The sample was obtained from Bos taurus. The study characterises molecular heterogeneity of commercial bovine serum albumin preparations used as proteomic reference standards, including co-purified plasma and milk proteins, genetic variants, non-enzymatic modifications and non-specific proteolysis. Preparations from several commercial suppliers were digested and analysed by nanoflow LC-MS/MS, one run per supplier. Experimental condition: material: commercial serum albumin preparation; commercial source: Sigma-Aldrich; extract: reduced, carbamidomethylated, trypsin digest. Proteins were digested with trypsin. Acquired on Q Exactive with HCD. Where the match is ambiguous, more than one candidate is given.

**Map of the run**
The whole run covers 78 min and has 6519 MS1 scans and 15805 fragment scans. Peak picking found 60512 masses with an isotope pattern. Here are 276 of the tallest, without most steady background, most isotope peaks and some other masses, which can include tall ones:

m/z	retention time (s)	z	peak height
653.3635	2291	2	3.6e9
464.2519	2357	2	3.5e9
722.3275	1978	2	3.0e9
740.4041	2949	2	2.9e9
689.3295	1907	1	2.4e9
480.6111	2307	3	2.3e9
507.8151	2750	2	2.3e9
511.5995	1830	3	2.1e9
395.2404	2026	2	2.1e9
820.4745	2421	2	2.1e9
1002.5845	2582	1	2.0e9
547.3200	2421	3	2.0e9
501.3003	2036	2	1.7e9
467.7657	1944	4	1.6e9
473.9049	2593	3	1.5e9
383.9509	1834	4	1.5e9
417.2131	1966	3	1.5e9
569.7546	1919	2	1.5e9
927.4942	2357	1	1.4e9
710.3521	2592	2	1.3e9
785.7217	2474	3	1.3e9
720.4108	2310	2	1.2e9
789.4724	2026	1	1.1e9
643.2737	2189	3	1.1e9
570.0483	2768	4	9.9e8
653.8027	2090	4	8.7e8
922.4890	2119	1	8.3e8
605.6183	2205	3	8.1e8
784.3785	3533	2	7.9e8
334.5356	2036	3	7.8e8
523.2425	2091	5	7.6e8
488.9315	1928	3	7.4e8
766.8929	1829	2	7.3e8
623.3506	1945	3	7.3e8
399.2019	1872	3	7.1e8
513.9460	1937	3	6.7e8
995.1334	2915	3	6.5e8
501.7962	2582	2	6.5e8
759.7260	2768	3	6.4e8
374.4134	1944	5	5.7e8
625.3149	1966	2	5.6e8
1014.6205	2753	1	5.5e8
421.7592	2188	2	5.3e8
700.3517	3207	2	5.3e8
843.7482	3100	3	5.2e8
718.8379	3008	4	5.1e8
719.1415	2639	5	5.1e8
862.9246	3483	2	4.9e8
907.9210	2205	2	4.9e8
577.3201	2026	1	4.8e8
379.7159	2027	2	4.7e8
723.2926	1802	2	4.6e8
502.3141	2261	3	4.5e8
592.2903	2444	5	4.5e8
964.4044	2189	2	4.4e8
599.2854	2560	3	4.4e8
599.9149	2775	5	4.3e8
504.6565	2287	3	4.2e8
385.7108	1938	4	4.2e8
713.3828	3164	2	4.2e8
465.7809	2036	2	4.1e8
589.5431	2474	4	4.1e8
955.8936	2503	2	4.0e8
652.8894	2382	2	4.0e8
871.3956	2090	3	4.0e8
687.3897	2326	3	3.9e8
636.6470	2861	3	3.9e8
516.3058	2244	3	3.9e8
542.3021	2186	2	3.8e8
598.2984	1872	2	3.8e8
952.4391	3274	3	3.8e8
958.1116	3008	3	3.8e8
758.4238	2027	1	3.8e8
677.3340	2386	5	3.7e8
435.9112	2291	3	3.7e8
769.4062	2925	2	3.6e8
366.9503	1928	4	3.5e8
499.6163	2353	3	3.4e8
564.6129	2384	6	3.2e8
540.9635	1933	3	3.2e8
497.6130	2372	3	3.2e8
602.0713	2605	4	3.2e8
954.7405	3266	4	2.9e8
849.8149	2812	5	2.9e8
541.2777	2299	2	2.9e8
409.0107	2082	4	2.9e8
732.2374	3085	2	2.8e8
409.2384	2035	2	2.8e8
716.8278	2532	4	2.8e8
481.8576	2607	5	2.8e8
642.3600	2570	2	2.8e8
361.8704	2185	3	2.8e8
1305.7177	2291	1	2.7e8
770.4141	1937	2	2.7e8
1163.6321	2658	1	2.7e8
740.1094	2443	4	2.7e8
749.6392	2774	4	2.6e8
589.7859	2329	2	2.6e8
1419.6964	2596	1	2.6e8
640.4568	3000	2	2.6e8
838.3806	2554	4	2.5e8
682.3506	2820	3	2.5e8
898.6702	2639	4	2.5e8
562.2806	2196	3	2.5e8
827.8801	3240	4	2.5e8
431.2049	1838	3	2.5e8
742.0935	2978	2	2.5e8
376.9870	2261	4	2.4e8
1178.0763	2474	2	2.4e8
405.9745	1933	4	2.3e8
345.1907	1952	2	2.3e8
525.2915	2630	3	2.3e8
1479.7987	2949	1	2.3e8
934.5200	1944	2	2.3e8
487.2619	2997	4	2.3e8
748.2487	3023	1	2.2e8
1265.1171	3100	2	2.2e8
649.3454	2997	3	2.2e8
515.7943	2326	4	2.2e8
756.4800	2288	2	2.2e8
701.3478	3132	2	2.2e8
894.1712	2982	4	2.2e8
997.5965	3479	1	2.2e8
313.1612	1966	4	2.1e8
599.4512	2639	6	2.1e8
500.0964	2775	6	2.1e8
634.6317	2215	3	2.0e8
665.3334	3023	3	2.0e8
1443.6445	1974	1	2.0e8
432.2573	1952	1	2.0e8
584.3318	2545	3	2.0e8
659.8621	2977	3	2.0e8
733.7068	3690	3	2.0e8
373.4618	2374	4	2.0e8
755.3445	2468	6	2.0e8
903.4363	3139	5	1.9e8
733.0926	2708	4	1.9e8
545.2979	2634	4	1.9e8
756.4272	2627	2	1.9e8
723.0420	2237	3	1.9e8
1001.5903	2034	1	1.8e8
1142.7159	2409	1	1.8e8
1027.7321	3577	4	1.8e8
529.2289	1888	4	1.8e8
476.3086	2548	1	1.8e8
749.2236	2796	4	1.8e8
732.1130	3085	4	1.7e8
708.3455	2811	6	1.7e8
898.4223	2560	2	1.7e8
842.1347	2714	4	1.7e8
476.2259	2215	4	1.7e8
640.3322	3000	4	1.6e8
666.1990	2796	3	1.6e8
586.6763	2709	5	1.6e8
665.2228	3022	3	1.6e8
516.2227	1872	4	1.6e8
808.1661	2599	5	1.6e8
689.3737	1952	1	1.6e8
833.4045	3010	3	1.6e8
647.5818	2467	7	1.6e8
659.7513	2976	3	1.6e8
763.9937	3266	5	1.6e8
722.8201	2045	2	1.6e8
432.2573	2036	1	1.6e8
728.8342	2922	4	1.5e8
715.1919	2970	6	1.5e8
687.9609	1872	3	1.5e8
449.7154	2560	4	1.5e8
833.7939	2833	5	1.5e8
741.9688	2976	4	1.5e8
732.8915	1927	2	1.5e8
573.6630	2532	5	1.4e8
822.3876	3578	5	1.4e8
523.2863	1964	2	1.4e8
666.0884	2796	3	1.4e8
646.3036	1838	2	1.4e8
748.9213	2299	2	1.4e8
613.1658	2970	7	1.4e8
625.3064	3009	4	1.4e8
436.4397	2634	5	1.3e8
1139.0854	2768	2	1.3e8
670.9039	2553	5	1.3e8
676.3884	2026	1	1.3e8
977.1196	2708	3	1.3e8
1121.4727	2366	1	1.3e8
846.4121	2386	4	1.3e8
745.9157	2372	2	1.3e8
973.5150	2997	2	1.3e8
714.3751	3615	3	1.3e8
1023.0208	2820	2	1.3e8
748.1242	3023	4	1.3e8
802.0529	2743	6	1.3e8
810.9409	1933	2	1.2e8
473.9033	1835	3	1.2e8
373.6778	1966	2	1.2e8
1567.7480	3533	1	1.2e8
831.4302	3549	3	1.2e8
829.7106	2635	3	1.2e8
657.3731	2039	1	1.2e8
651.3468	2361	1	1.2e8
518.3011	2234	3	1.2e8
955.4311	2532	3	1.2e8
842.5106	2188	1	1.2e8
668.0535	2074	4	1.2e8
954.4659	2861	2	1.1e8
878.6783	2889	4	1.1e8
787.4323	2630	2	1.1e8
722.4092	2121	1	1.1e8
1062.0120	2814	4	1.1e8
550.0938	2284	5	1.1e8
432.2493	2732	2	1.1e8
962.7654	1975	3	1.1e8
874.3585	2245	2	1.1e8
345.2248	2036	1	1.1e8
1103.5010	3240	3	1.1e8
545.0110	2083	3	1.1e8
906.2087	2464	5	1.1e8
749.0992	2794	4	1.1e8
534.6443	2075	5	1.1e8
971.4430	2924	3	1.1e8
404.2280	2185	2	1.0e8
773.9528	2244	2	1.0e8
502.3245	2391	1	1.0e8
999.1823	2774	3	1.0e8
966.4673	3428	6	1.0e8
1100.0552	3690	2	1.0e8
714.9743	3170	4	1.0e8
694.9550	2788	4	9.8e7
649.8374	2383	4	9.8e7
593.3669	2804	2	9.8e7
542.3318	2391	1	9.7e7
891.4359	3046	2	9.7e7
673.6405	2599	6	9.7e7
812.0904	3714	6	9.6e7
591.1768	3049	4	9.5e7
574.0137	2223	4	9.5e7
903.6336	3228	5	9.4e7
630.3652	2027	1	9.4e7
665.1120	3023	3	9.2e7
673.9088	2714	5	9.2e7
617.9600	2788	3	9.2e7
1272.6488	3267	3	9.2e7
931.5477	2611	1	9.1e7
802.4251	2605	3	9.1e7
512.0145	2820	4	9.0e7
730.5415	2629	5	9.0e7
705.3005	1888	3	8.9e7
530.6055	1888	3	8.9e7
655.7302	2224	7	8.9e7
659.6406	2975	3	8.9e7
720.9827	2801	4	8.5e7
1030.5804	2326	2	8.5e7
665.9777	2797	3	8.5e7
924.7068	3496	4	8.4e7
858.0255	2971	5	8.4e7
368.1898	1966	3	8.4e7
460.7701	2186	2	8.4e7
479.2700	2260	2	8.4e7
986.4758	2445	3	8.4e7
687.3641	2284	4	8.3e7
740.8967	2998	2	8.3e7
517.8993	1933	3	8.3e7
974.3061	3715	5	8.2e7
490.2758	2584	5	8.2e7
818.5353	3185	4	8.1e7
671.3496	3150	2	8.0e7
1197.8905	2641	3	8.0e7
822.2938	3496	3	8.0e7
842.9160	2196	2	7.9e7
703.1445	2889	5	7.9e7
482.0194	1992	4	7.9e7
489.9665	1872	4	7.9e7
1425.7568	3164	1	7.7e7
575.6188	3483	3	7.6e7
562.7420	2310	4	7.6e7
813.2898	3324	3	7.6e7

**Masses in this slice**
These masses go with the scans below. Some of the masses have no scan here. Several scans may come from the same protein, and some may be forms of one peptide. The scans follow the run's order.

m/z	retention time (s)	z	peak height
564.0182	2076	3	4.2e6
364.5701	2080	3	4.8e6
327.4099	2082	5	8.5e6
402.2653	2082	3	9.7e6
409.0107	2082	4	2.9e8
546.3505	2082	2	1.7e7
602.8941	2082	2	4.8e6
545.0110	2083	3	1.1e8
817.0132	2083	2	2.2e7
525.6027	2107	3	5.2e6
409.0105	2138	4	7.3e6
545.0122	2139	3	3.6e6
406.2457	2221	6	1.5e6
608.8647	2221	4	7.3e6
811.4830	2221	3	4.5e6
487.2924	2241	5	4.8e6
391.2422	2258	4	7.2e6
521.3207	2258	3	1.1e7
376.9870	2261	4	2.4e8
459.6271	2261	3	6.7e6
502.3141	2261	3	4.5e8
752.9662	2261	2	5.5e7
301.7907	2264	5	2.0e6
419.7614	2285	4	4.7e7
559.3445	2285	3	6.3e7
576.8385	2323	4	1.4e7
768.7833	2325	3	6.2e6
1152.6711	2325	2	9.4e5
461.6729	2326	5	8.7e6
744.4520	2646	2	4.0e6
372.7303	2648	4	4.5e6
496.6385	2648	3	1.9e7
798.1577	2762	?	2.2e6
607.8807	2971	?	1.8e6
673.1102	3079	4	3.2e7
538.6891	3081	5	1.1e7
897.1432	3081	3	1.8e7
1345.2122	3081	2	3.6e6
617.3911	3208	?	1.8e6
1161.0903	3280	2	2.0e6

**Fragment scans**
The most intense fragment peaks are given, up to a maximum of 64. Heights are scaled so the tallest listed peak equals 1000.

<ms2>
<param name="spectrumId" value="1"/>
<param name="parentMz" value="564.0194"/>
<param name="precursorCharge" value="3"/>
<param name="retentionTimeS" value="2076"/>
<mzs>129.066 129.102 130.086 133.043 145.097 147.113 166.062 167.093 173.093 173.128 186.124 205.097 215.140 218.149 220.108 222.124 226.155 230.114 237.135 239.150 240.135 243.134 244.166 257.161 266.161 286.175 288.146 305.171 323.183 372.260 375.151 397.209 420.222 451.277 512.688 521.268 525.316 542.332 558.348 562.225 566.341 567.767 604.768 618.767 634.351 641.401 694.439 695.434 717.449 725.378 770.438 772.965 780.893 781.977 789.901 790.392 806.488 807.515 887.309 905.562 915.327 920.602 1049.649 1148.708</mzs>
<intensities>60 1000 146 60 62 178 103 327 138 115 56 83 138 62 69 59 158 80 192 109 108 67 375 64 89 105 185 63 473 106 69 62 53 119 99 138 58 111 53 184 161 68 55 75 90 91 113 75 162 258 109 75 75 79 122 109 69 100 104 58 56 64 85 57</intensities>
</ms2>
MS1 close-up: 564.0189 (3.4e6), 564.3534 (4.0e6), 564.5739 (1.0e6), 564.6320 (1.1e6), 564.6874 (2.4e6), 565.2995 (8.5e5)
Call: KQTALVELLKH(cam)KPK
Probability: 70%
Source protein: Albumin (ALB, P02769), if the peptide is right
Peak identities: y1-H2O = 129.10 | y2 = 244.17 | y1 = 147.11 | y12++ = 717.45 | y4 = 566.34 | y2-H2O = 226.16 | y1-NH3 = 130.09 | int KH(cam)K = 451.28 | y5 = 694.44 | b5 = 542.33 | b2-H2O = 239.15 | b7 = 770.44 | b2-NH3 = 240.14 | y3 = 372.26 | int TAL = 286.18 | y6 = 807.52 | b6 = 641.40 | y8 = 1049.65 | y13-NH3++ = 772.97 | b2 = 257.16 | y7 = 920.60 | y9 = 1148.71 | p-NH3+++ = 558.35

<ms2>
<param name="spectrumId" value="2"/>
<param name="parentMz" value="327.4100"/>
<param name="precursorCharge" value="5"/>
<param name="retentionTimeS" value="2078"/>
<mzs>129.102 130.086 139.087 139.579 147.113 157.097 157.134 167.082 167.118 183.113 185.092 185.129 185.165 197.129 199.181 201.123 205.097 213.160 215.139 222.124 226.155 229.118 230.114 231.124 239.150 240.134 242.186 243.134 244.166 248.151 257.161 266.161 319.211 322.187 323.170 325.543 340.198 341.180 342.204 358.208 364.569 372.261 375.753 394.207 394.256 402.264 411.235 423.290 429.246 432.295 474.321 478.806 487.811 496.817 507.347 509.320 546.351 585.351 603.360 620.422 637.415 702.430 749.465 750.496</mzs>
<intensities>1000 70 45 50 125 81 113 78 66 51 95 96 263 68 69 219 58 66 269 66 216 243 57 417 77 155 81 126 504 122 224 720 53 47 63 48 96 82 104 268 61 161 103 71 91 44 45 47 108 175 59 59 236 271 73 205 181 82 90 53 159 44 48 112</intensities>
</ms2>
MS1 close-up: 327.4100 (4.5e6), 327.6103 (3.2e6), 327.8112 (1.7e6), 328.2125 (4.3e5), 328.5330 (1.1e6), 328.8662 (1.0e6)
Call: KQTALVELLKHKPK
Probability: 99%
Source protein: Albumin (ALB, P02769)
Peak identities: y1-H2O = 129.10 | y2 = 244.17 | y8++ = 496.82 | b3 = 358.21 | y8-H2O++ = 487.81 | b2 = 257.16 | y2-H2O = 226.16 | y4 = 509.32 | y9++ = 546.35 | y7++ = 432.30 | y3 = 372.26 | y5 = 637.42 | b2-NH3 = 240.13 | y1 = 147.11 | y6 = 750.50 | b4 = 429.25 | int LVE = 342.20 | y6++ = 375.75 | b3-H2O = 340.20 | int KHK = 394.26 | b3-NH3 = 341.18 | b2-H2O = 239.15 | y1-NH3 = 130.09 | y9+++ = 364.57 | y5++ = 319.21 | b4-H2O = 411.24 | y10+++ = 402.26

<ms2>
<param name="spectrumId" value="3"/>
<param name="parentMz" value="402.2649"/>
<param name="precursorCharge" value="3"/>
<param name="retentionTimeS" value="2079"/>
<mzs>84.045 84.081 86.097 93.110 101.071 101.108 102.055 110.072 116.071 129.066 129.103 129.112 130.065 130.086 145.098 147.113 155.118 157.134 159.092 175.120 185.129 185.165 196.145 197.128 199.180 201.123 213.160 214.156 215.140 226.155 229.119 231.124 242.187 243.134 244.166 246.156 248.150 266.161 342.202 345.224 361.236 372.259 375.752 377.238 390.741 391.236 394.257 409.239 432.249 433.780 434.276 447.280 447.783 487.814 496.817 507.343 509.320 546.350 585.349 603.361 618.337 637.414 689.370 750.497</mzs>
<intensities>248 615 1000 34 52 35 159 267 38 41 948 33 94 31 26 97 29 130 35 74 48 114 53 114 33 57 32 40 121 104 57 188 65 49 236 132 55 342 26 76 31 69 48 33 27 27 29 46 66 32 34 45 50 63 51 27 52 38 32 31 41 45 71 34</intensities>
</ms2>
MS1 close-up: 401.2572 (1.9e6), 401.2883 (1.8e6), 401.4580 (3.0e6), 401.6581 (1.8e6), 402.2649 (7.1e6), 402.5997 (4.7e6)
Relative to scan 2, this peptide measures about 428.24 Da lighter. The two peak together, so the shorter may have broken off the longer in the ion source. Shared peaks include that scan's y2, y3, y4, y5, y6, y6++, y8++ and y9++.
Call: LVELLKHKPK
Probability: 99%
Source protein: Albumin (ALB, P02769)
Peak identities: immonium L/I = 86.10 | y1-H2O = 129.10 | immonium K-NH3 = 84.08 | immonium H = 110.07 | immonium E-H2O = 84.05 | y2 = 244.17 | immonium E = 102.06 | a2 = 185.17 | y2-H2O = 226.16 | y1 = 147.11 | y3 = 372.26 | y8-H2O++ = 487.81 | y4 = 509.32 | y8++ = 496.82 | y6++ = 375.75 | y5 = 637.41 | y9++ = 546.35 | immonium K = 101.11 | y6 = 750.50 | b2 = 213.16 | y1-NH3 = 130.09 | int KHK = 394.26 | int LKHK = 507.34 | b3 = 342.20

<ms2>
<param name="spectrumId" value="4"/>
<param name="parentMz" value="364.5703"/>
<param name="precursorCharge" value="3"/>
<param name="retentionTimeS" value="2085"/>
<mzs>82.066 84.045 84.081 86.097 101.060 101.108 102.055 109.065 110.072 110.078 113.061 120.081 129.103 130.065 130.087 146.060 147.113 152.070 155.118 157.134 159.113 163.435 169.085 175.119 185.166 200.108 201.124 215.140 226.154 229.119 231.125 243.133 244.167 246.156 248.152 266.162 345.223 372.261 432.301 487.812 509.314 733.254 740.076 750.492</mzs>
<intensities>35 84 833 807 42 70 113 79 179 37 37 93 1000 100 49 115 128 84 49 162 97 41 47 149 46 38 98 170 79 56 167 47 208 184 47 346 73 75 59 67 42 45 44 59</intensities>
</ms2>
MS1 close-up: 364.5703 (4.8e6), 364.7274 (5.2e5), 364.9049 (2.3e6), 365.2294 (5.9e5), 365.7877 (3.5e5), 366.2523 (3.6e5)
Against scan 3, the neutral mass is about 113.08 Da lighter. The two peak together, so the shorter may have broken off the longer in the ion source. The peaks in common include scan 3's y1, y2, y3, y4 and y6. Shifted by that mass: scan 3's b3 to 229.12 (b2 here).
Call: VELLKHKPK
Probability: 95%
Source protein: Albumin (ALB, P02769)
Peak identities: y1-H2O = 129.10 | immonium K-NH3 = 84.08 | immonium L/I = 86.10 | y2 = 244.17 | immonium H = 110.07 | y1 = 147.11 | immonium E = 102.06 | a2 = 201.12 | immonium E-H2O = 84.05 | y2-H2O = 226.15 | y3 = 372.26 | immonium K = 101.11 | y8-H2O++ = 487.81 | y6 = 750.49 | y7++ = 432.30 | b2 = 229.12 | y1-NH3 = 130.09 | y4 = 509.31

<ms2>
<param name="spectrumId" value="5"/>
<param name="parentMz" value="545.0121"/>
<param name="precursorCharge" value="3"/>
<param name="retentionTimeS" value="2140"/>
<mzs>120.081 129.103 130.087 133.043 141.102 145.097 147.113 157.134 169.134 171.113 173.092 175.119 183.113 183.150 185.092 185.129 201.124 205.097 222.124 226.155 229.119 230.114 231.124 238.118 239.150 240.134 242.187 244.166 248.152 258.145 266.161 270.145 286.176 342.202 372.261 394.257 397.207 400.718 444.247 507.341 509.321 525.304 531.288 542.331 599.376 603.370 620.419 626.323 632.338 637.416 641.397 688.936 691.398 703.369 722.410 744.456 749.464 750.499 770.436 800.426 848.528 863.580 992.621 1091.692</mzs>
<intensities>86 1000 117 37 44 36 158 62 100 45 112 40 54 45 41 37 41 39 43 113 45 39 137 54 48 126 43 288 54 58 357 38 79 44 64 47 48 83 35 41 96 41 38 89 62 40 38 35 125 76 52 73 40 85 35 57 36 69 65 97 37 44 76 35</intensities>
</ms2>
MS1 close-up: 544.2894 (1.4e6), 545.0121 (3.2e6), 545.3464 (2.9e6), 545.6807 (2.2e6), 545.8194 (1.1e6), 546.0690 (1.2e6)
The same neutral mass as scan 2, at another charge. Recurring here: that scan's y1, y2, y3, y4, y5 and y6.
Call: KQTALVELLKHKPK
Probability: 99%
Source protein: Albumin (ALB, P02769)
Peak identities: y1-H2O = 129.10 | y2 = 244.17 | y1 = 147.11 | b2-NH3 = 240.13 | y1-NH3 = 130.09 | y2-H2O = 226.16 | y4 = 509.32 | b5 = 542.33 | b2-H2O++ = 120.08 | int TAL = 286.18 | y8 = 992.62 | y5 = 637.42 | y12++ = 688.94 | y6 = 750.50 | b7 = 770.44 | y3 = 372.26 | y13-NH3++ = 744.46 | b6 = 641.40 | b2-H2O = 239.15 | int KHK = 394.26 | int LVE = 342.20 | y7 = 863.58 | b5-NH3 = 525.30 | int LKHK = 507.34 | y9 = 1091.69

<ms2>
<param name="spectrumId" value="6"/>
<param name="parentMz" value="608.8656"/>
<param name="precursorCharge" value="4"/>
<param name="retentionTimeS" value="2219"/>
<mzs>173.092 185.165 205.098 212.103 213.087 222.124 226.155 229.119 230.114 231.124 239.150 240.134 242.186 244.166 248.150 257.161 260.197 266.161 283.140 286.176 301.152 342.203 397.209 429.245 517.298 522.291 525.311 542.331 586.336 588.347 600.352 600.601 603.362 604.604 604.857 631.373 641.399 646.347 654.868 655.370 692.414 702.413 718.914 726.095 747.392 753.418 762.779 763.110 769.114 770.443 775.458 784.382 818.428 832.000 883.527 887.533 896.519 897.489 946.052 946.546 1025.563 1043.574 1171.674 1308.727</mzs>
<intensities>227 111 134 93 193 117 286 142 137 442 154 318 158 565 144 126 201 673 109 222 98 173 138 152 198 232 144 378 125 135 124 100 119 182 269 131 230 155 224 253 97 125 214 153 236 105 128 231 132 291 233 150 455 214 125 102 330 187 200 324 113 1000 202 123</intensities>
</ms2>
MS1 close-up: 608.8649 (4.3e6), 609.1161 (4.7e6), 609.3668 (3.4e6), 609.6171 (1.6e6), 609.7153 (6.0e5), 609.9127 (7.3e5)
Relative to scan 5, the neutral mass is about 799.42 Da heavier. Shared peaks include that scan's b5, b6 and b7. Moved by the same mass: scan 5's y2 to 1043.57 (y9 here), y3 to 1171.67 (y10 here), y4 to 1308.73 (y11 here).
Call: KQTALVELLKHKPKATEEQLK
Probability: 99%
Source protein: Albumin (ALB, P02769)
Peak identities: y9 = 1043.57 | int KH = 266.16 | y7 = 818.43 | b5 = 542.33 | y15++ = 896.52 | y16++ iso1 = 946.55 | b2-NH3 = 240.13 | b7 = 770.44 | int KP = 226.16 | p-NH3++++ iso1 = 604.86 | y11++ iso1 = 655.37 | y6 = 747.39 | y13++ = 775.46 | y9++ = 522.29 | b20+++ iso1 = 763.11 | b6 = 641.40 | int TA = 173.09 | y11++ = 654.87 | int TAL = 286.18 | y12++ = 718.91 | y14++ = 832.00 | y10 = 1171.67 | y2 = 260.20 | y16++ = 946.05 | y4 = 517.30 | p-NH3++++ = 604.60 | int LVE = 342.20 | y2-H2O = 242.19 | y5 = 646.35 | b2-H2O = 239.15 | y19+++ = 726.10 | b4 = 429.25 | int VE = 229.12 | int QT = 230.11 | b20+++ = 762.78 | b2 = 257.16 | b8 = 883.53 | y10++ = 586.34 | y11 = 1308.73 | y9-H2O = 1025.56 | int QTA-H2O = 283.14 | b7-NH3 = 753.42 | int QTA = 301.15 | y18+++ = 692.41 | int QT-H2O = 212.10

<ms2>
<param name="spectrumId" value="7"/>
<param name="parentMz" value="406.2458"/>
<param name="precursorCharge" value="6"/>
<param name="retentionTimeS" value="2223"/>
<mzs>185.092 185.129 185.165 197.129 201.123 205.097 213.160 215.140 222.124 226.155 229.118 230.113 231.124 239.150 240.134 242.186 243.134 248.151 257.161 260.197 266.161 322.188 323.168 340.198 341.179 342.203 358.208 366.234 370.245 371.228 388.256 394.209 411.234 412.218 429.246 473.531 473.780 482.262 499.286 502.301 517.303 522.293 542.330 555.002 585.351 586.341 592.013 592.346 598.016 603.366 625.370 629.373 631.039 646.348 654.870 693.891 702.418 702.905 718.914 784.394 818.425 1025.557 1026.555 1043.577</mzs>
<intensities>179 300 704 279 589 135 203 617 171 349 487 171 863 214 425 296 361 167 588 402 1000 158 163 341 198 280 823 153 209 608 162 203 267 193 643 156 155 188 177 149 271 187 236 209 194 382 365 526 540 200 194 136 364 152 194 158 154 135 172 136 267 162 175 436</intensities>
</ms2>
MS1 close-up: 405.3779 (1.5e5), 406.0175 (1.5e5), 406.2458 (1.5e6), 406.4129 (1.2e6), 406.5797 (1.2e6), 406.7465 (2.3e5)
The same neutral mass as scan 6, in a different charge state and at about the same time. Recurring here: scan 6's y2, y4, y7, y9, y9++, y10++, y11++ and y12++.
Call: KQTALVELLKHKPKATEEQLK
Probability: 99%
Source protein: Albumin (ALB, P02769)
Peak identities: int KH = 266.16 | b3 = 358.21 | int LV-CO = 185.17 | b4 = 429.25 | int EL-CO = 215.14 | y3-NH3 = 371.23 | int VE-CO = 201.12 | b2 = 257.16 | y15+++ = 598.02 | int VE = 229.12 | y9 = 1043.58 | b2-NH3 = 240.13 | y2 = 260.20 | y10++ = 586.34 | y16+++ = 631.04 | int EL = 243.13 | int KP = 226.16 | b3-H2O = 340.20 | int AL = 185.13 | y2-H2O = 242.19 | int LVE = 342.20 | y4 = 517.30 | y7 = 818.43 | b4-H2O = 411.23 | b5 = 542.33 | b2-H2O = 239.15 | y3-H2O = 370.25 | y14+++ = 555.00 | int LV = 213.16 | b3-NH3 = 341.18 | y11++ = 654.87 | b4-NH3 = 412.22 | y9++ = 522.29 | y4-H2O = 499.29 | y9-NH3 = 1026.56 | y12++ = 718.91 | int QT = 230.11 | y3 = 388.26 | y9-H2O = 1025.56

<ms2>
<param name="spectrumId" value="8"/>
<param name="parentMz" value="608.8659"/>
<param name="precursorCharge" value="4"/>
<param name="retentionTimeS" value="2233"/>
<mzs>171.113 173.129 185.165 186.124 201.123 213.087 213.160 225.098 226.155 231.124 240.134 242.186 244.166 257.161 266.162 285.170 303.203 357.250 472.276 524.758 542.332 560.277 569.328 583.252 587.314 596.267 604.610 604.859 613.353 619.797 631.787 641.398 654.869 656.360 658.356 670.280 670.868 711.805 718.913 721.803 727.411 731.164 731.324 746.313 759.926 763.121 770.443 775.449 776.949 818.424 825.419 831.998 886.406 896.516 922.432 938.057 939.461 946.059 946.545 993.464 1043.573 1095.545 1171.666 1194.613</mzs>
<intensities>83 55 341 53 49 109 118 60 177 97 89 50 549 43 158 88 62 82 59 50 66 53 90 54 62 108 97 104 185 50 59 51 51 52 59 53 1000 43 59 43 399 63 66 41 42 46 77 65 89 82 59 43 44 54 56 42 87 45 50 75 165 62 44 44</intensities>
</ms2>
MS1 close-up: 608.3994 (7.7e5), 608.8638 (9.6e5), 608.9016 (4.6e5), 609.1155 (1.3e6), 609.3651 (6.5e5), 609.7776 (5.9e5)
Same precursor as scan 6 and at about the same time. Recurring here: scan 6's y9, y10, y11++, y12++, y13++, y14++, y15++ and y16++.
Call: KQTALVELLKHKPKATEEQLK
Probability: 99%
Source protein: Albumin (ALB, P02769)
Peak identities: y9 = 1043.57 | p-NH3++++ iso1 = 604.86 | p-NH3++++ = 604.61 | b2-NH3 = 240.13 | y7 = 818.42 | b7 = 770.44 | b5 = 542.33 | y13++ = 775.45 | y12++ = 718.91 | y15++ = 896.52 | y11++ = 654.87 | b6 = 641.40 | y2-H2O = 242.19 | y16++ = 946.06 | y10 = 1171.67 | b2 = 257.16 | y14++ = 832.00

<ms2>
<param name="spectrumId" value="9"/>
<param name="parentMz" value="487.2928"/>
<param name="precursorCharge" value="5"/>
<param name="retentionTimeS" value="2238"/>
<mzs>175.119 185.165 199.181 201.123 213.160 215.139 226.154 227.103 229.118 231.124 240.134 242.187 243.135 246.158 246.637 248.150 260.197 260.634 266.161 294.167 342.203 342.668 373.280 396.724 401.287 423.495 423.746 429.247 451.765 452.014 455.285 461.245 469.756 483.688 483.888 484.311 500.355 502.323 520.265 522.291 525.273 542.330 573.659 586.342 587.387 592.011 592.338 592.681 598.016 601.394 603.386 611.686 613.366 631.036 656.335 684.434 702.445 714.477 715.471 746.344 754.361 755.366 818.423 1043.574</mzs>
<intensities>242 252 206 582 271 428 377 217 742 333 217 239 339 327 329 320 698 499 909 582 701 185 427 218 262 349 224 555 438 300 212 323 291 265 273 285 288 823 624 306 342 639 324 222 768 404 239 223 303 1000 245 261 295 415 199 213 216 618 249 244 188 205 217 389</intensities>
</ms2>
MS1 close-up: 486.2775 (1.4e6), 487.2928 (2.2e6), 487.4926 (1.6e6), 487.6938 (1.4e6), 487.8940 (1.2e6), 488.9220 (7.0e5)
The same neutral mass as scan 7, at another charge and at about the same time. The peaks in common include that scan's b5, y2, y7, y9, y9++, y10++, y15+++ and y16+++.
Call: KQTALVELLKHKPKATEEQLK
Probability: 90%
Source protein: Albumin (ALB, P02769)
Peak identities: y2 = 260.20 | b5 = 542.33 | b4 = 429.25 | y16+++ = 631.04 | y9 = 1043.57 | y9++ = 522.29 | y15+++ = 598.02 | p-NH3^5 = 483.89 | p-H2O^5 = 483.69 | y2-H2O = 242.19 | y10++ = 586.34 | b2-NH3 = 240.13 | y7 = 818.42

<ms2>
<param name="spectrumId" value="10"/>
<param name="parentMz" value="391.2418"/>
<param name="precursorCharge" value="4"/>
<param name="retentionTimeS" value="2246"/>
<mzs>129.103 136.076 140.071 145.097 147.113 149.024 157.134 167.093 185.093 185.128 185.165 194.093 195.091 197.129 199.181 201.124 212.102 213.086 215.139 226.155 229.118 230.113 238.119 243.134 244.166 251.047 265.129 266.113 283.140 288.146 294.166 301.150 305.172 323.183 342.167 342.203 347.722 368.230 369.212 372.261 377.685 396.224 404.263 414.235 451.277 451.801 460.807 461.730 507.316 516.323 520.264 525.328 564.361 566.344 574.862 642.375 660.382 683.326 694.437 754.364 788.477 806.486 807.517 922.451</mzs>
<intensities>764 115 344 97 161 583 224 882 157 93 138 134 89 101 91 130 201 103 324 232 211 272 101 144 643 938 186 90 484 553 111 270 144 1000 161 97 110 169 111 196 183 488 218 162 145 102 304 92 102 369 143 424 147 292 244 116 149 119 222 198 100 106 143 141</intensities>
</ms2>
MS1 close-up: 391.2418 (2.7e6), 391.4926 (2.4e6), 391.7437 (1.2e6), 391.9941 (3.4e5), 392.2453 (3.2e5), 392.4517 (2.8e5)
Relative to scan 2, the neutral mass is about 71.08 Da lighter. Shared peaks include scan 2's y1, y2 and y3. Shifted by that mass: that scan's y5 to 566.34 (y4 here).
Call: QTALVELLKH(cam)KPK
Probability: 70%
Source protein: Albumin (ALB, P02769), if the peptide is right
Peak identities: y1-H2O = 129.10 | y2 = 244.17 | b4-H2O = 396.22 | b3-H2O = 283.14 | y8++ = 525.33 | y8-H2O++ = 516.32 | y7++ = 460.81 | y4 = 566.34 | b2 = 230.11 | b3 = 301.15 | y9++ = 574.86 | y2-H2O = 226.16 | y5 = 694.44 | y6++ = 404.26 | b2-H2O = 212.10 | y3 = 372.26 | b4 = 414.24 | y1 = 147.11 | int LKH(cam)K = 564.36 | int KH(cam)K = 451.28 | y6 = 807.52 | y5++ = 347.72 | b2-NH3 = 213.09 | int LVE = 342.20

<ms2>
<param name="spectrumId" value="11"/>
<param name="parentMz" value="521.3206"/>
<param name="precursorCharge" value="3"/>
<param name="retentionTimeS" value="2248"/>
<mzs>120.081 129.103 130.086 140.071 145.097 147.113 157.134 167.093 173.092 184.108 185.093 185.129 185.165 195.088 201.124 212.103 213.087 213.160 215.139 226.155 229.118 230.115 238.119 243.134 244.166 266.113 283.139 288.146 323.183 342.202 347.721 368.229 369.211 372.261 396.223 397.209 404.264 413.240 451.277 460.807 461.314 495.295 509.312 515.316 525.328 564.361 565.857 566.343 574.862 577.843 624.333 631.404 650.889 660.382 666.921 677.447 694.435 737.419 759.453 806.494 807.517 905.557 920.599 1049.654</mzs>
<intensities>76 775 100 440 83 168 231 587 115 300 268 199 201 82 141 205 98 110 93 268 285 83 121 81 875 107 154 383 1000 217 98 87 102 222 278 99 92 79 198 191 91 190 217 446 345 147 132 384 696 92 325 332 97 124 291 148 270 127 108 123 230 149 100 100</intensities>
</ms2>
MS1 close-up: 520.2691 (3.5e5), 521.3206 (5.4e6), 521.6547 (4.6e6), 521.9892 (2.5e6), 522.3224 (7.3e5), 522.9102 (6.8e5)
Compared with scan 2, this peptide measures about 71.07 Da lighter. The peaks in common include scan 2's y1, y2 and y3. Moved by the same mass: that scan's y5 to 566.34 (y4 here).
Call: QTALVELLKH(cam)KPK
Probability: 70%
Source protein: Albumin (ALB, P02769), if the peptide is right
Peak identities: int KH(cam) = 323.18 | y2 = 244.17 | y1-H2O = 129.10 | y9++ = 574.86 | p-H2O+++ = 515.32 | y4 = 566.34 | y8++ = 525.33 | y10++ = 631.40 | b6-H2O = 624.33 | y11++ = 666.92 | int VE = 229.12 | b4-H2O = 396.22 | y5 = 694.44 | y2-H2O = 226.16 | int AL-CO = 157.13 | y6 = 807.52 | y3 = 372.26 | int LVE = 342.20 | b2-H2O = 212.10 | int LV-CO = 185.17 | int AL = 185.13 | int KH(cam)K = 451.28 | y7++ = 460.81 | b5-H2O = 495.30 | y1 = 147.11 | b3-H2O = 283.14 | int LKH(cam)K = 564.36 | int VE-CO = 201.12 | y9-H2O++ = 565.86 | b7-H2O = 737.42 | int TA = 173.09 | int LV = 213.16 | y7 = 920.60 | y1-NH3 = 130.09 | y8 = 1049.65 | b4-NH3 = 397.21 | b2-NH3 = 213.09 | y5++ = 347.72 | b11-H2O++ = 650.89 | int EL-CO = 215.14 | y6++ = 404.26 | b2 = 230.12 | int TA-CO = 145.10 | int EL = 243.13 | int ALVE = 413.24

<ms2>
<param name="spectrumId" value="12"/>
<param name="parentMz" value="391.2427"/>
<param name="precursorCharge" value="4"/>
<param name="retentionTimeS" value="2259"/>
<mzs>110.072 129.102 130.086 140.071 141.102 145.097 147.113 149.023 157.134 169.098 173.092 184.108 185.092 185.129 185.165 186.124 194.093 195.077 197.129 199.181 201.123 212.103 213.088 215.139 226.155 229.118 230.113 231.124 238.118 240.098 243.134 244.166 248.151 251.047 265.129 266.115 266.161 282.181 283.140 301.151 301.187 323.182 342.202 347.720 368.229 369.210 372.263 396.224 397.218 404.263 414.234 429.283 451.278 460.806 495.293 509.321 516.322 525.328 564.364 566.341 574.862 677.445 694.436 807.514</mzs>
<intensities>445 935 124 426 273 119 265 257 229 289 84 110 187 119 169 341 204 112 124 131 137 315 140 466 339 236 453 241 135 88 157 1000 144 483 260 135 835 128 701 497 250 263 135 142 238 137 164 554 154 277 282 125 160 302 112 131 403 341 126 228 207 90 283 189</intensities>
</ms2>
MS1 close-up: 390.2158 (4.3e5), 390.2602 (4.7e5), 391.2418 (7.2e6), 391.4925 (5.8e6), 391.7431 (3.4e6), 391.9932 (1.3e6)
Call: QTALVELLKH(cam)KPK
Probability: 40%
Next best: QTALVELLKHK(cam)PK [25%]; QTALVELLK(cam)HKPK [10%]
Source protein: Albumin (ALB, P02769), if the peptide is right
Peak identities, taking the likeliest candidate: y2 = 244.17 | y1-H2O = 129.10 | b3-H2O = 283.14 | b4-H2O = 396.22 | b3 = 301.15 | int EL-CO = 215.14 | b2 = 230.11 | immonium H = 110.07 | y8-H2O++ = 516.32 | y8++ = 525.33 | y2-H2O = 226.16 | b2-H2O = 212.10 | y7++ = 460.81 | y5 = 694.44 | b4 = 414.23 | y6++ = 404.26 | y1 = 147.11 | int KH(cam) = 323.18 | int VE = 229.12 | int AL-CO = 157.13 | y4 = 566.34 | y9++ = 574.86 | y6 = 807.51 | y3 = 372.26 | int KH(cam)K = 451.28 | int EL = 243.13 | y5++ = 347.72 | b2-NH3 = 213.09 | int VE-CO = 201.12 | int LVE = 342.20 | int LKH(cam)K = 564.36 | y1-NH3 = 130.09 | int AL = 185.13 | int TA-CO = 145.10 | b5-H2O = 495.29 | int TA = 173.09

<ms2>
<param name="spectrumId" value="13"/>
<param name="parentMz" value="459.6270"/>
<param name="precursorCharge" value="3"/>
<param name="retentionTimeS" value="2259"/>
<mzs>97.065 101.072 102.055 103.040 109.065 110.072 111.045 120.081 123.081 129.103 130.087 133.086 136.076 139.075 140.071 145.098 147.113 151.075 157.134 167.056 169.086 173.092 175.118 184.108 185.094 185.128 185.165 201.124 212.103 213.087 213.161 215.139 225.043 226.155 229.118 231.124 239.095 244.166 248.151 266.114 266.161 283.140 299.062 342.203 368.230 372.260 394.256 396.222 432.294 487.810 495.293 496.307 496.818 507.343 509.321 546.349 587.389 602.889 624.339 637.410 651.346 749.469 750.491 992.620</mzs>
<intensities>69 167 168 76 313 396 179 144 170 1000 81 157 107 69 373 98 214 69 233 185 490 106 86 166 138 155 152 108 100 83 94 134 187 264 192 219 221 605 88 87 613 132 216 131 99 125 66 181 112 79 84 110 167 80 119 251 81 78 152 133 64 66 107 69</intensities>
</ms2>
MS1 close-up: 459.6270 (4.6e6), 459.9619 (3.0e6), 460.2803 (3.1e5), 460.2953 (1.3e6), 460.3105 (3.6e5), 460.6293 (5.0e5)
Against scan 3, the neutral mass is about 172.09 Da heavier. The peaks in common include that scan's y1, y2, y3, y4, y5, y6, y8++ and y9++.
Call: TALVELLKHKPK
Probability: 99%
Source protein: Albumin (ALB, P02769)
Peak identities: y1-H2O = 129.10 | y2 = 244.17 | immonium H = 110.07 | y2-H2O = 226.16 | y9++ = 546.35 | y1 = 147.11 | immonium E = 102.06 | y8++ = 496.82 | y5 = 637.41 | int LVE = 342.20 | y3 = 372.26 | y4 = 509.32 | y7++ = 432.29 | y6 = 750.49 | b2 = 173.09 | a2 = 145.10 | y1-NH3 = 130.09 | int LKHK = 507.34 | y8-H2O++ = 487.81 | y10++ = 602.89 | y8 = 992.62 | int KHK = 394.26

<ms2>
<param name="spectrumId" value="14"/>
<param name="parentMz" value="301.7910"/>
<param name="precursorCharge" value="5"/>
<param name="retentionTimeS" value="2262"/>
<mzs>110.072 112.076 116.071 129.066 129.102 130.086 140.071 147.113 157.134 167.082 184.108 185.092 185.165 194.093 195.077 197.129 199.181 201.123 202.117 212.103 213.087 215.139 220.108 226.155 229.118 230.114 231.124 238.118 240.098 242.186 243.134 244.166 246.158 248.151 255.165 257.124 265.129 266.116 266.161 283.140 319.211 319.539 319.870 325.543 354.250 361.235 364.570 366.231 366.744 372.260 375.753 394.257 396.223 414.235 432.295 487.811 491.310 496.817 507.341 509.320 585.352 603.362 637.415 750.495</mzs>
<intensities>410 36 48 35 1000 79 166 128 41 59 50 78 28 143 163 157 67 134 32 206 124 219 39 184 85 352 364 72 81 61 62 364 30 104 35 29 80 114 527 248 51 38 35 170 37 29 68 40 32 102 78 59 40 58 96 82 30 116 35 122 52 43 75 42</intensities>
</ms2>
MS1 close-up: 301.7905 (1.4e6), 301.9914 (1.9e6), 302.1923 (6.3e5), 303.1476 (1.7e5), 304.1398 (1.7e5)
Compared with scan 13, this peptide measures about 128.06 Da heavier. The peaks in common include scan 13's y1, y2, y3, y4, y5, y6, y7++ and y8++.
Call: QTALVELLKHKPK
Probability: 99%
Source protein: Albumin (ALB, P02769)
Peak identities: y1-H2O = 129.10 | immonium H = 110.07 | y2 = 244.17 | b2 = 230.11 | b3-H2O = 283.14 | b2-H2O = 212.10 | y2-H2O = 226.16 | y1 = 147.11 | b2-NH3 = 213.09 | y4 = 509.32 | y8++ = 496.82 | y3 = 372.26 | y7++ = 432.30 | y8-H2O++ = 487.81 | y1-NH3 = 130.09 | y6++ = 375.75 | y5 = 637.42 | y9+++ = 364.57 | int KHK = 394.26 | b4 = 414.24 | y5++ = 319.21 | y6 = 750.50 | b4-H2O = 396.22 | y3-H2O = 354.25 | int LKHK = 507.34 | y4++ = 255.17 | a2 = 202.12 | y4-H2O = 491.31

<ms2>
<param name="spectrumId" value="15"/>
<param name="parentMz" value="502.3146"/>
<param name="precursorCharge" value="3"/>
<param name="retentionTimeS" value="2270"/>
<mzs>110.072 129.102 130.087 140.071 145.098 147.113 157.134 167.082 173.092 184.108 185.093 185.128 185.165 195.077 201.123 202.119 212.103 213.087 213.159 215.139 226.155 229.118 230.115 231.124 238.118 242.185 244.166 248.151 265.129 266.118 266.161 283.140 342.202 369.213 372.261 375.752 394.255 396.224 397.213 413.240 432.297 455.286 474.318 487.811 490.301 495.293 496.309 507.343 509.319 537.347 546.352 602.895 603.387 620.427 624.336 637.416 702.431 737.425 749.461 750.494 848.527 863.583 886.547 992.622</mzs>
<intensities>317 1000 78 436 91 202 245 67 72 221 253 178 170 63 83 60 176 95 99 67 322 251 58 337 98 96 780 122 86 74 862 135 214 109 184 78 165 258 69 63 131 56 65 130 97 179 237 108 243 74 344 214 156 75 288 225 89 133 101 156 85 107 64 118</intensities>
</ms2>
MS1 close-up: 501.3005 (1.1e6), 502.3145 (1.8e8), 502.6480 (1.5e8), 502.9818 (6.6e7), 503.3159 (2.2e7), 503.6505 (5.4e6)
The same neutral mass as scan 14, in a different charge state and at about the same time. Shared peaks include that scan's y1, y2, y3, y4, y5, y6, y6++ and y7++.
Call: QTALVELLKHKPK
Probability: 99%
Source protein: Albumin (ALB, P02769)
Peak identities: y1-H2O = 129.10 | int KH = 266.16 | y2 = 244.17 | y9++ = 546.35 | y2-H2O = 226.16 | immonium H = 110.07 | b6-H2O = 624.34 | b4-H2O = 396.22 | int VE = 229.12 | int AL-CO = 157.13 | y4 = 509.32 | p-H2O+++ = 496.31 | y5 = 637.42 | y10++ = 602.90 | int LVE = 342.20 | y1 = 147.11 | y3 = 372.26 | b5-H2O = 495.29 | int AL = 185.13 | b2-H2O = 212.10 | int LV-CO = 185.17 | int KHK = 394.26 | y6 = 750.49 | b3-H2O = 283.14 | b7-H2O = 737.43 | y7++ = 432.30 | y8-H2O++ = 487.81 | y8 = 992.62 | int LKHK = 507.34 | y7 = 863.58 | int LV = 213.16 | b9-NH3++ = 490.30 | int LK = 242.19 | b2-NH3 = 213.09 | int TA-CO = 145.10 | int VE-CO = 201.12 | y1-NH3 = 130.09 | y6++ = 375.75 | y9-H2O++ = 537.35 | int TA = 173.09 | b4-NH3 = 397.21 | int ALVE = 413.24 | a2 = 202.12 | b2 = 230.12 | int LVEL = 455.29

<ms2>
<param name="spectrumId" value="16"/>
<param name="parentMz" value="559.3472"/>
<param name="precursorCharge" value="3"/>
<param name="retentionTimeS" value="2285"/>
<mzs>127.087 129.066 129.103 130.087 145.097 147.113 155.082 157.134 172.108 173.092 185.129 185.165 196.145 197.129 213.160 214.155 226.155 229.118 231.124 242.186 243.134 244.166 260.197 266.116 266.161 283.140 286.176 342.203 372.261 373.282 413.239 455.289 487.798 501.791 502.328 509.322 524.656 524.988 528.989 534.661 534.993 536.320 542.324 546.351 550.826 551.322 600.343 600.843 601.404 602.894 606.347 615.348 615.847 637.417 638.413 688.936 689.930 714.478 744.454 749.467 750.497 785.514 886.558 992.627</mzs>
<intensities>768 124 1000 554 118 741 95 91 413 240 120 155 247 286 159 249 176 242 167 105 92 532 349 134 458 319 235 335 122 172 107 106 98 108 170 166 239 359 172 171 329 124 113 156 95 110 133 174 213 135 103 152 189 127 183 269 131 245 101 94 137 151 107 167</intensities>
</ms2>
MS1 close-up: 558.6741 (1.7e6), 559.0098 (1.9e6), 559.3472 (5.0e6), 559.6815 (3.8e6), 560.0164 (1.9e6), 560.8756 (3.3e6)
Against scan 5, this peptide measures about 43.01 Da heavier. The peaks in common include that scan's y1, y2, y3, y4, y5, y6, y8 and y12++.
Call: (carb)-KQTALVELLKHKPK
Probability: 60%
Next best: K(carb)QTALVELLKHKPK [30%]
Source protein: Albumin (ALB, P02769)
Peak identities, taking the likeliest candidate: y1-H2O = 129.10 | y1 = 147.11 | y1-NH3 = 130.09 | y2 = 244.17 | b1 = 172.11 | int LVE = 342.20 | b2-NH3 = 283.14 | y12++ = 688.94 | int TAL = 286.18 | y11++ = 638.41 | y2-H2O = 226.16 | y8 = 992.63 | y4 = 509.32 | y9++ = 546.35 | y6 = 750.50 | y10++ = 602.89 | y5 = 637.42 | y3 = 372.26 | int ALVE = 413.24 | int LVEL = 455.29 | y13-NH3++ = 744.45

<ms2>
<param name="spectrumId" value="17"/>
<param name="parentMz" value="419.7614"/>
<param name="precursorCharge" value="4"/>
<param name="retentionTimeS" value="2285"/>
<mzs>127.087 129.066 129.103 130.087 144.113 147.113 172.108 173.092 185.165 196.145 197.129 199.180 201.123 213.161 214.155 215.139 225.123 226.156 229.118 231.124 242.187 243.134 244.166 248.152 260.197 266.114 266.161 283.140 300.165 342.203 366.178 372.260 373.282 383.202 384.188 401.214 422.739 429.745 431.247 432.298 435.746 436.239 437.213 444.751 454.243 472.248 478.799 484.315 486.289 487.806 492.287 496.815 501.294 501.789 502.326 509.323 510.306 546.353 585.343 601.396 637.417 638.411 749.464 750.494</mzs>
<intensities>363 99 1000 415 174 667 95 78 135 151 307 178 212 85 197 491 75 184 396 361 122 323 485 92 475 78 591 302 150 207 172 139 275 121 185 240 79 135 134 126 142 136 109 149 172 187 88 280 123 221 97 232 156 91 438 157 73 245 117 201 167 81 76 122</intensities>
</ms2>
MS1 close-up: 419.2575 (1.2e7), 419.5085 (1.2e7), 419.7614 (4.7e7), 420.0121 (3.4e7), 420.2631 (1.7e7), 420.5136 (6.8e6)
Call: K(carb)QTALVELLKHKPK
Probability: 45%
Next best: (carb)-KQTALVELLKHKPK [45%]
Source protein: Albumin (ALB, P02769)
Peak identities, taking the likeliest candidate: y1-H2O = 129.10 | y1 = 147.11 | y2 = 244.17 | y1-NH3 = 130.09 | b2-NH3 = 283.14 | int ELLK = 484.32 | y9++ = 546.35 | b3 = 401.21 | y8++ = 496.82 | y8-H2O++ = 487.81 | int LVE = 342.20 | b4 = 472.25 | b3-NH3 = 384.19 | y2-H2O = 226.16 | a1 = 144.11 | b4-H2O = 454.24 | y5 = 637.42 | y4 = 509.32 | b2 = 300.17 | y3 = 372.26 | y7++ = 432.30 | y6 = 750.49 | b3-H2O = 383.20 | b5 = 585.34 | y4-NH3 = 492.29 | y11++ = 638.41

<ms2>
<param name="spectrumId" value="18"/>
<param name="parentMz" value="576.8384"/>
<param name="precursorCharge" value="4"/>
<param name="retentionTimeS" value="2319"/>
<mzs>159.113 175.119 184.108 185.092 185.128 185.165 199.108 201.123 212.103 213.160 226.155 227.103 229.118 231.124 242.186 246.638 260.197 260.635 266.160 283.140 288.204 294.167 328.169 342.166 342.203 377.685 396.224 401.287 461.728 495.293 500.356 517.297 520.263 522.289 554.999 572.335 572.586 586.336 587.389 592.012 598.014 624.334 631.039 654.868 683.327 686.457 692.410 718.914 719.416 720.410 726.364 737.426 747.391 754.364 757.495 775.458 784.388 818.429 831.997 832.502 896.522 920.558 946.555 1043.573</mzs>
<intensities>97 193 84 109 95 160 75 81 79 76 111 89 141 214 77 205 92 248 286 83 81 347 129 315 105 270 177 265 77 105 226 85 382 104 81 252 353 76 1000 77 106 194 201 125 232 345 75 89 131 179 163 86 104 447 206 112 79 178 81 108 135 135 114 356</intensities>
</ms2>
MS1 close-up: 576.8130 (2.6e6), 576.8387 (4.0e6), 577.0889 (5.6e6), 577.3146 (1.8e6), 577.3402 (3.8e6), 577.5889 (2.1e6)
Against scan 9, this peptide measures about 128.10 Da lighter. Shared peaks include scan 9's y2, y7, y9, y9++, y10++, y15+++ and y16+++.
Call: QTALVELLKHKPKATEEQLK
Probability: 99%
Source protein: Albumin (ALB, P02769)
Peak identities: y9 = 1043.57 | p-NH3++++ = 572.59 | p-H2O++++ = 572.34 | y16+++ = 631.04 | b6-H2O = 624.33 | y7 = 818.43 | b4-H2O = 396.22 | y15++ = 896.52 | y12++ iso1 = 719.42 | y11++ = 654.87 | y13++ = 775.46 | y14++ iso1 = 832.50 | y15+++ = 598.01 | int LVE = 342.20 | b5-H2O = 495.29 | y6 = 747.39 | y9++ = 522.29 | y2 = 260.20 | y12++ = 718.91 | b7-H2O = 737.43 | y4 = 517.30 | b3-H2O = 283.14 | y14++ = 832.00 | y14+++ = 555.00 | b2-H2O = 212.10 | y2-H2O = 242.19 | y10++ = 586.34 | y18+++ = 692.41

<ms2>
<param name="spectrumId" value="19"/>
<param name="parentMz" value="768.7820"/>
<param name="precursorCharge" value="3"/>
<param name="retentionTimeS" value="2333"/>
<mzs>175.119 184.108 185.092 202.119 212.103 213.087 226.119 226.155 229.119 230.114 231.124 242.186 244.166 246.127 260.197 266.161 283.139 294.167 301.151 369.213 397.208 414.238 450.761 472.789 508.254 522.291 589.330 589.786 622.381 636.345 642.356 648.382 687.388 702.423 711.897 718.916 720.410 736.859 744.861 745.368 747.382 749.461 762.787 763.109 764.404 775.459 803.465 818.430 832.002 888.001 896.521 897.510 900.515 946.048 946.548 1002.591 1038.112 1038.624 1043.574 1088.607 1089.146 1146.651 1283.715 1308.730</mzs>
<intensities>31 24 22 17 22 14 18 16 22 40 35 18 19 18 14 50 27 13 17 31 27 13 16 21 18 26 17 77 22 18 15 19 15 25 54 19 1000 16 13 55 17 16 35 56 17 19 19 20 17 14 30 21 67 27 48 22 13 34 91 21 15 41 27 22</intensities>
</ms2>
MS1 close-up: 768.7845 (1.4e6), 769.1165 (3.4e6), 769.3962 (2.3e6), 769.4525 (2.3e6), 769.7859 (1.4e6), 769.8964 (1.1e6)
Same neutral mass as scan 18, in a different charge state and at about the same time. Recurring here: that scan's y6, y7, y9, y9++, y12++, y13++, y14++ and y15++.
Call: QTALVELLKHKPKATEEQLK
Probability: 99%
Source protein: Albumin (ALB, P02769)
Peak identities: y9 = 1043.57 | p-NH3+++ = 763.11 | y16++ iso1 = 946.55 | b2 = 230.11 | p-H2O+++ = 762.79 | y15++ = 896.52 | b4-NH3 = 397.21 | y16++ = 946.05 | b3-H2O = 283.14 | y9++ = 522.29 | b2-H2O = 212.10 | y17++ = 1002.59 | b11-H2O++ = 622.38 | y11 = 1308.73 | y7 = 818.43 | y13++ = 775.46 | y12++ = 718.92 | y2-H2O = 242.19 | y6 = 747.38 | b3 = 301.15 | a2 = 202.12 | y14++ = 832.00 | b2-NH3 = 213.09 | y15-NH3++ = 888.00 | y2 = 260.20 | b4 = 414.24 | y18++ = 1038.11

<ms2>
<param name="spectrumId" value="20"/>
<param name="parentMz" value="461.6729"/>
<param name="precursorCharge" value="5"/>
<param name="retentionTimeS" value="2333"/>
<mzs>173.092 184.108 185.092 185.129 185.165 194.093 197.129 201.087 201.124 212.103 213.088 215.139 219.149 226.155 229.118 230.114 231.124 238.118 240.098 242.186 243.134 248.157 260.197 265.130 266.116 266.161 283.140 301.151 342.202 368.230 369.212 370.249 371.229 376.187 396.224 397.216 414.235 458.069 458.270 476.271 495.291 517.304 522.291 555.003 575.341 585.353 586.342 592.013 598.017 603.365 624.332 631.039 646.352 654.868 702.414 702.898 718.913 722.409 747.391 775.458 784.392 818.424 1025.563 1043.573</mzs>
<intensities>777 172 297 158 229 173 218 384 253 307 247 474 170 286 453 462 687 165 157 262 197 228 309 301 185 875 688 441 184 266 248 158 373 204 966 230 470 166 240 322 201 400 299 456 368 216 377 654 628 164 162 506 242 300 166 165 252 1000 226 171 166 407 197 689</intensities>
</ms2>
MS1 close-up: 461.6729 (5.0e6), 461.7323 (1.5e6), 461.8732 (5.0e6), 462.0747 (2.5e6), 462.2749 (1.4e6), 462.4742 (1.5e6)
Same neutral mass as scan 18, in a different charge state and at about the same time. Shared peaks include that scan's y9++, y10++, y11++, y12++, y13++, y14+++, y15+++ and y16+++.
Call: QTALVELLKHKPKATEEQLK
Probability: 99%
Source protein: Albumin (ALB, P02769)
Peak identities: b4-H2O = 396.22 | int KH = 266.16 | int TA = 173.09 | y9 = 1043.57 | b3-H2O = 283.14 | y15+++ = 598.02 | y16+++ = 631.04 | int EL-CO = 215.14 | b4 = 414.24 | b2 = 230.11 | y14+++ = 555.00 | int VE = 229.12 | b3 = 301.15 | y7 = 818.42 | y4 = 517.30 | y10++ = 586.34 | y3-NH3 = 371.23 | y2 = 260.20 | b2-H2O = 212.10 | y11++ = 654.87 | y9++ = 522.29 | int KP = 226.16 | y2-H2O = 242.19 | int VE-CO = 201.12 | y12++ = 718.91 | b2-NH3 = 213.09 | p-NH3^5 = 458.27 | y6 = 747.39 | b5-H2O = 495.29 | y9-H2O = 1025.56 | int EL = 243.13 | int LVE = 342.20 | y13++ = 775.46 | p-H2O^5 = 458.07 | b6-H2O = 624.33 | int AL = 185.13 | y3-H2O = 370.25

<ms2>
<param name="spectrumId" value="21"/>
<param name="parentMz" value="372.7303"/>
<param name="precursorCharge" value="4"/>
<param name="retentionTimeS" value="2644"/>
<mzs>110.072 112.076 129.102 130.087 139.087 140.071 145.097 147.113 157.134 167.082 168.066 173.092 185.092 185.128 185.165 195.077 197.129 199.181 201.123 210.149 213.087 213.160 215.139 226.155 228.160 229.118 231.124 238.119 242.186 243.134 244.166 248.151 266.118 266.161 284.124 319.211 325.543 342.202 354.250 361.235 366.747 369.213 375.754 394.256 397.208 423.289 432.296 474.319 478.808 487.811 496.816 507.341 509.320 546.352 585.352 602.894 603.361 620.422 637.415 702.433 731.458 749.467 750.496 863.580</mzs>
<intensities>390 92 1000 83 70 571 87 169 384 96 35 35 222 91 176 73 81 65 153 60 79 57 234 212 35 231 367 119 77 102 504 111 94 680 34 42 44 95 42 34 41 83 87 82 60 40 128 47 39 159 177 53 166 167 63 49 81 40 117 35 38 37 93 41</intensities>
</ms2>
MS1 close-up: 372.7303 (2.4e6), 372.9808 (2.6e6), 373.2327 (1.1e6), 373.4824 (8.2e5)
Compared with scan 14, this peptide measures about 17.03 Da lighter. Shared peaks include that scan's y2, y4, y5, y5++, y6, y6++, y7++ and y8++. Moved by the same mass: scan 14's b2 to 213.09, b4 to 397.21.
Call: (pyro)-QTALVELLKHKPK
Probability: 99%
Source protein: Albumin (ALB, P02769)
Peak identities: y1-H2O = 129.10 | y2 = 244.17 | immonium H = 110.07 | a2 = 185.09 | y2-H2O = 226.16 | y8++ = 496.82 | y1 = 147.11 | y9++ = 546.35 | y4 = 509.32 | y8-H2O++ = 487.81 | y7++ = 432.30 | y5 = 637.42 | int LVE = 342.20 | y6 = 750.50 | y6++ = 375.75 | a4 = 369.21 | y1-NH3 = 130.09 | int KHK = 394.26 | b2 = 213.09 | b2-H2O = 195.08 | b4 = 397.21 | int LKHK = 507.34 | y10++ = 602.89 | y3-H2O = 354.25 | y5++ = 319.21 | y7 = 863.58 | b3 = 284.12

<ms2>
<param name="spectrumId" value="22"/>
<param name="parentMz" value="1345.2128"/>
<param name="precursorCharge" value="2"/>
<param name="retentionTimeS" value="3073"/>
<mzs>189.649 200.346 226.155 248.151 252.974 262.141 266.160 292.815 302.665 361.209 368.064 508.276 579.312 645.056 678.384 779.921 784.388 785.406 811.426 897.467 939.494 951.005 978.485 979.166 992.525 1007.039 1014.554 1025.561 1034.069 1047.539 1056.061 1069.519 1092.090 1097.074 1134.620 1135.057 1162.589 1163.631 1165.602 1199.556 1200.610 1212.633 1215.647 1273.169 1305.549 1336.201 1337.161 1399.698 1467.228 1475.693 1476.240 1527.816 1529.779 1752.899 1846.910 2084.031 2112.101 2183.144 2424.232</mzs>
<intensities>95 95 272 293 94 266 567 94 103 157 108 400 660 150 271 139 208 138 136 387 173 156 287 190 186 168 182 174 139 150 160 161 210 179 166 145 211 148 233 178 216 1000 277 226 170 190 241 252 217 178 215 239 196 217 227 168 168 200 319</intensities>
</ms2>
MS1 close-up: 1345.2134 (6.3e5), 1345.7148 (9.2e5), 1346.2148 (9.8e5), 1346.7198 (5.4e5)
Call: HKPKATEEQLKTVMENFVAFVDK
Probability: 99%
Source protein: Albumin (ALB, P02769)
Peak identities: y21++ = 1212.63 | y5 = 579.31 | b2 = 266.16 | y4 = 508.28 | y21 = 2424.23 | b2-H2O = 248.15 | int KP = 226.16 | y6 = 678.38 | y2 = 262.14 | y12 = 1399.70 | y13 = 1527.82 | p-H2O++ = 1336.20 | y10 = 1199.56 | y8 = 939.49 | b18++ = 1056.06 | y3 = 361.21 | b18-NH3++ = 1047.54 | b14++ = 811.43

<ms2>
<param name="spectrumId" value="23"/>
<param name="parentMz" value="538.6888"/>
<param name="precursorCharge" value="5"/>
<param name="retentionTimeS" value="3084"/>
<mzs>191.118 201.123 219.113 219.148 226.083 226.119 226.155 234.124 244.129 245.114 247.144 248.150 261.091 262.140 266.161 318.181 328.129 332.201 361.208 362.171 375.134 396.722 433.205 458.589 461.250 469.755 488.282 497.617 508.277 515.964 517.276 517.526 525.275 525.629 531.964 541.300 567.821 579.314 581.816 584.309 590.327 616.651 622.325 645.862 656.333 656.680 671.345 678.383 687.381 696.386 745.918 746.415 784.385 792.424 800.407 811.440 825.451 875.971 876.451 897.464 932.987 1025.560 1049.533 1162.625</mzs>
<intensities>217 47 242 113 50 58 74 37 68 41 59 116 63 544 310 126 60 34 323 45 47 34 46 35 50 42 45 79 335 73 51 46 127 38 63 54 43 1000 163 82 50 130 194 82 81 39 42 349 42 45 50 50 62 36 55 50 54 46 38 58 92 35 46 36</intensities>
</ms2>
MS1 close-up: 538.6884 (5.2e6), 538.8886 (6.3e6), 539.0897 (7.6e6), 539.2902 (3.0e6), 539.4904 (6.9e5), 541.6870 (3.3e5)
Same neutral mass as scan 22, at another charge and at about the same time. Recurring here: scan 22's b2, b14++, y2, y3, y4, y5 and y6.
Call: HKPKATEEQLKTVMENFVAFVDK
Probability: 99%
Source protein: Albumin (ALB, P02769)
Peak identities: y5 = 579.31 | y2 = 262.14 | y6 = 678.38 | y4 = 508.28 | y3 = 361.21 | b2 = 266.16 | int AF = 219.11 | int AF-CO = 191.12 | b16+++ = 622.33 | b10++ = 581.82 | b9++ = 525.28 | int FVA = 318.18 | b2-H2O = 248.15 | int FV-CO = 219.15 | b16++ = 932.99 | b11++ = 645.86 | b15+++ = 584.31 | b13+++ = 497.62 | int KP = 226.16 | y2-H2O = 244.13 | int ME = 261.09 | int FV = 247.14 | b14+++ = 541.30 | y7 = 825.45 | b13++ iso1 = 746.42 | b8++ = 461.25 | b14++ = 811.44 | b13++ = 745.92 | int TV = 201.12 | int MEN = 375.13 | b9 = 1049.53 | b15++ = 875.97 | b12++ = 696.39 | int FVD = 362.17 | b12-H2O++ = 687.38 | b17+++ = 671.35 | y2-NH3 = 245.11 | y15-NH3++ = 876.45 | b10 = 1162.63 | b7++ = 396.72 | b6++ = 332.20

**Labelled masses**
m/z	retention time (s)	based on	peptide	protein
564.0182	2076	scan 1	KQTALVELLKH(cam)KPK (uncertain)	ALB, if the peptide is right
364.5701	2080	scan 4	VELLKHKPK	ALB
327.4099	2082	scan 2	KQTALVELLKHKPK	ALB
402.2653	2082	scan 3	LVELLKHKPK	ALB
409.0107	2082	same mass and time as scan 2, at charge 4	KQTALVELLKHKPK	ALB
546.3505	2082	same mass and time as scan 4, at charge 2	VELLKHKPK	ALB
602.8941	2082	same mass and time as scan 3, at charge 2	LVELLKHKPK	ALB
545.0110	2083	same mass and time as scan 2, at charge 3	KQTALVELLKHKPK	ALB
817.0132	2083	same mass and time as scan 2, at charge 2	KQTALVELLKHKPK	ALB
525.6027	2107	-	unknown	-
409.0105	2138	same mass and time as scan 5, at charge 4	KQTALVELLKHKPK	ALB
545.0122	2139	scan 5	KQTALVELLKHKPK	ALB
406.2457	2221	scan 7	KQTALVELLKHKPKATEEQLK	ALB
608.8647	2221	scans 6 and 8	KQTALVELLKHKPKATEEQLK	ALB
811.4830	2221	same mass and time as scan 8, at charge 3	KQTALVELLKHKPKATEEQLK	ALB
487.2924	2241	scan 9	KQTALVELLKHKPKATEEQLK	ALB
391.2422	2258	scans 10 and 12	QTALVELLKH(cam)KPK (uncertain)	ALB, if the peptide is right
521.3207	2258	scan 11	QTALVELLKH(cam)KPK (uncertain)	ALB, if the peptide is right
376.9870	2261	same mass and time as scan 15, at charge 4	QTALVELLKHKPK	ALB
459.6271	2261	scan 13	TALVELLKHKPK	ALB
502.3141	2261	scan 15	QTALVELLKHKPK	ALB
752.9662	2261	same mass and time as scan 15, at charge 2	QTALVELLKHKPK	ALB
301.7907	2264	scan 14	QTALVELLKHKPK	ALB
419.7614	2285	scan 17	K(carb)QTALVELLKHKPK (site uncertain)	ALB
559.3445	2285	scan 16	(carb)-KQTALVELLKHKPK (site uncertain)	ALB
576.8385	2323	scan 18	QTALVELLKHKPKATEEQLK	ALB
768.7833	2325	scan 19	QTALVELLKHKPKATEEQLK	ALB
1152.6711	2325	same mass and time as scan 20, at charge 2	QTALVELLKHKPKATEEQLK	ALB
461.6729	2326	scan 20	QTALVELLKHKPKATEEQLK	ALB
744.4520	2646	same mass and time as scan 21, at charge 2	(pyro)-QTALVELLKHKPK	ALB
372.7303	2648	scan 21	(pyro)-QTALVELLKHKPK	ALB
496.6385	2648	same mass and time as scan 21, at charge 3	(pyro)-QTALVELLKHKPK	ALB
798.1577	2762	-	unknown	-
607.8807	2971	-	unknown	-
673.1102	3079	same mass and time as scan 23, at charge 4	HKPKATEEQLKTVMENFVAFVDK	ALB
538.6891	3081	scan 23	HKPKATEEQLKTVMENFVAFVDK	ALB
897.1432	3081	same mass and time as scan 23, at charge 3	HKPKATEEQLKTVMENFVAFVDK	ALB
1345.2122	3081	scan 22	HKPKATEEQLKTVMENFVAFVDK	ALB
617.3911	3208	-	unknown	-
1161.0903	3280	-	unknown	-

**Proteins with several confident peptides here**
- Scans 2, 3, 4, 5, 6, 7, 8, 9, 13, 14, 15, 16, 17, 18, 19, 20, 21, 22 and 23: 8 peptides of Albumin (ALB, P02769). These scans cover residues 548-580 of its 607 residues. Scans 1, 10, 11 and 12 may belong here too.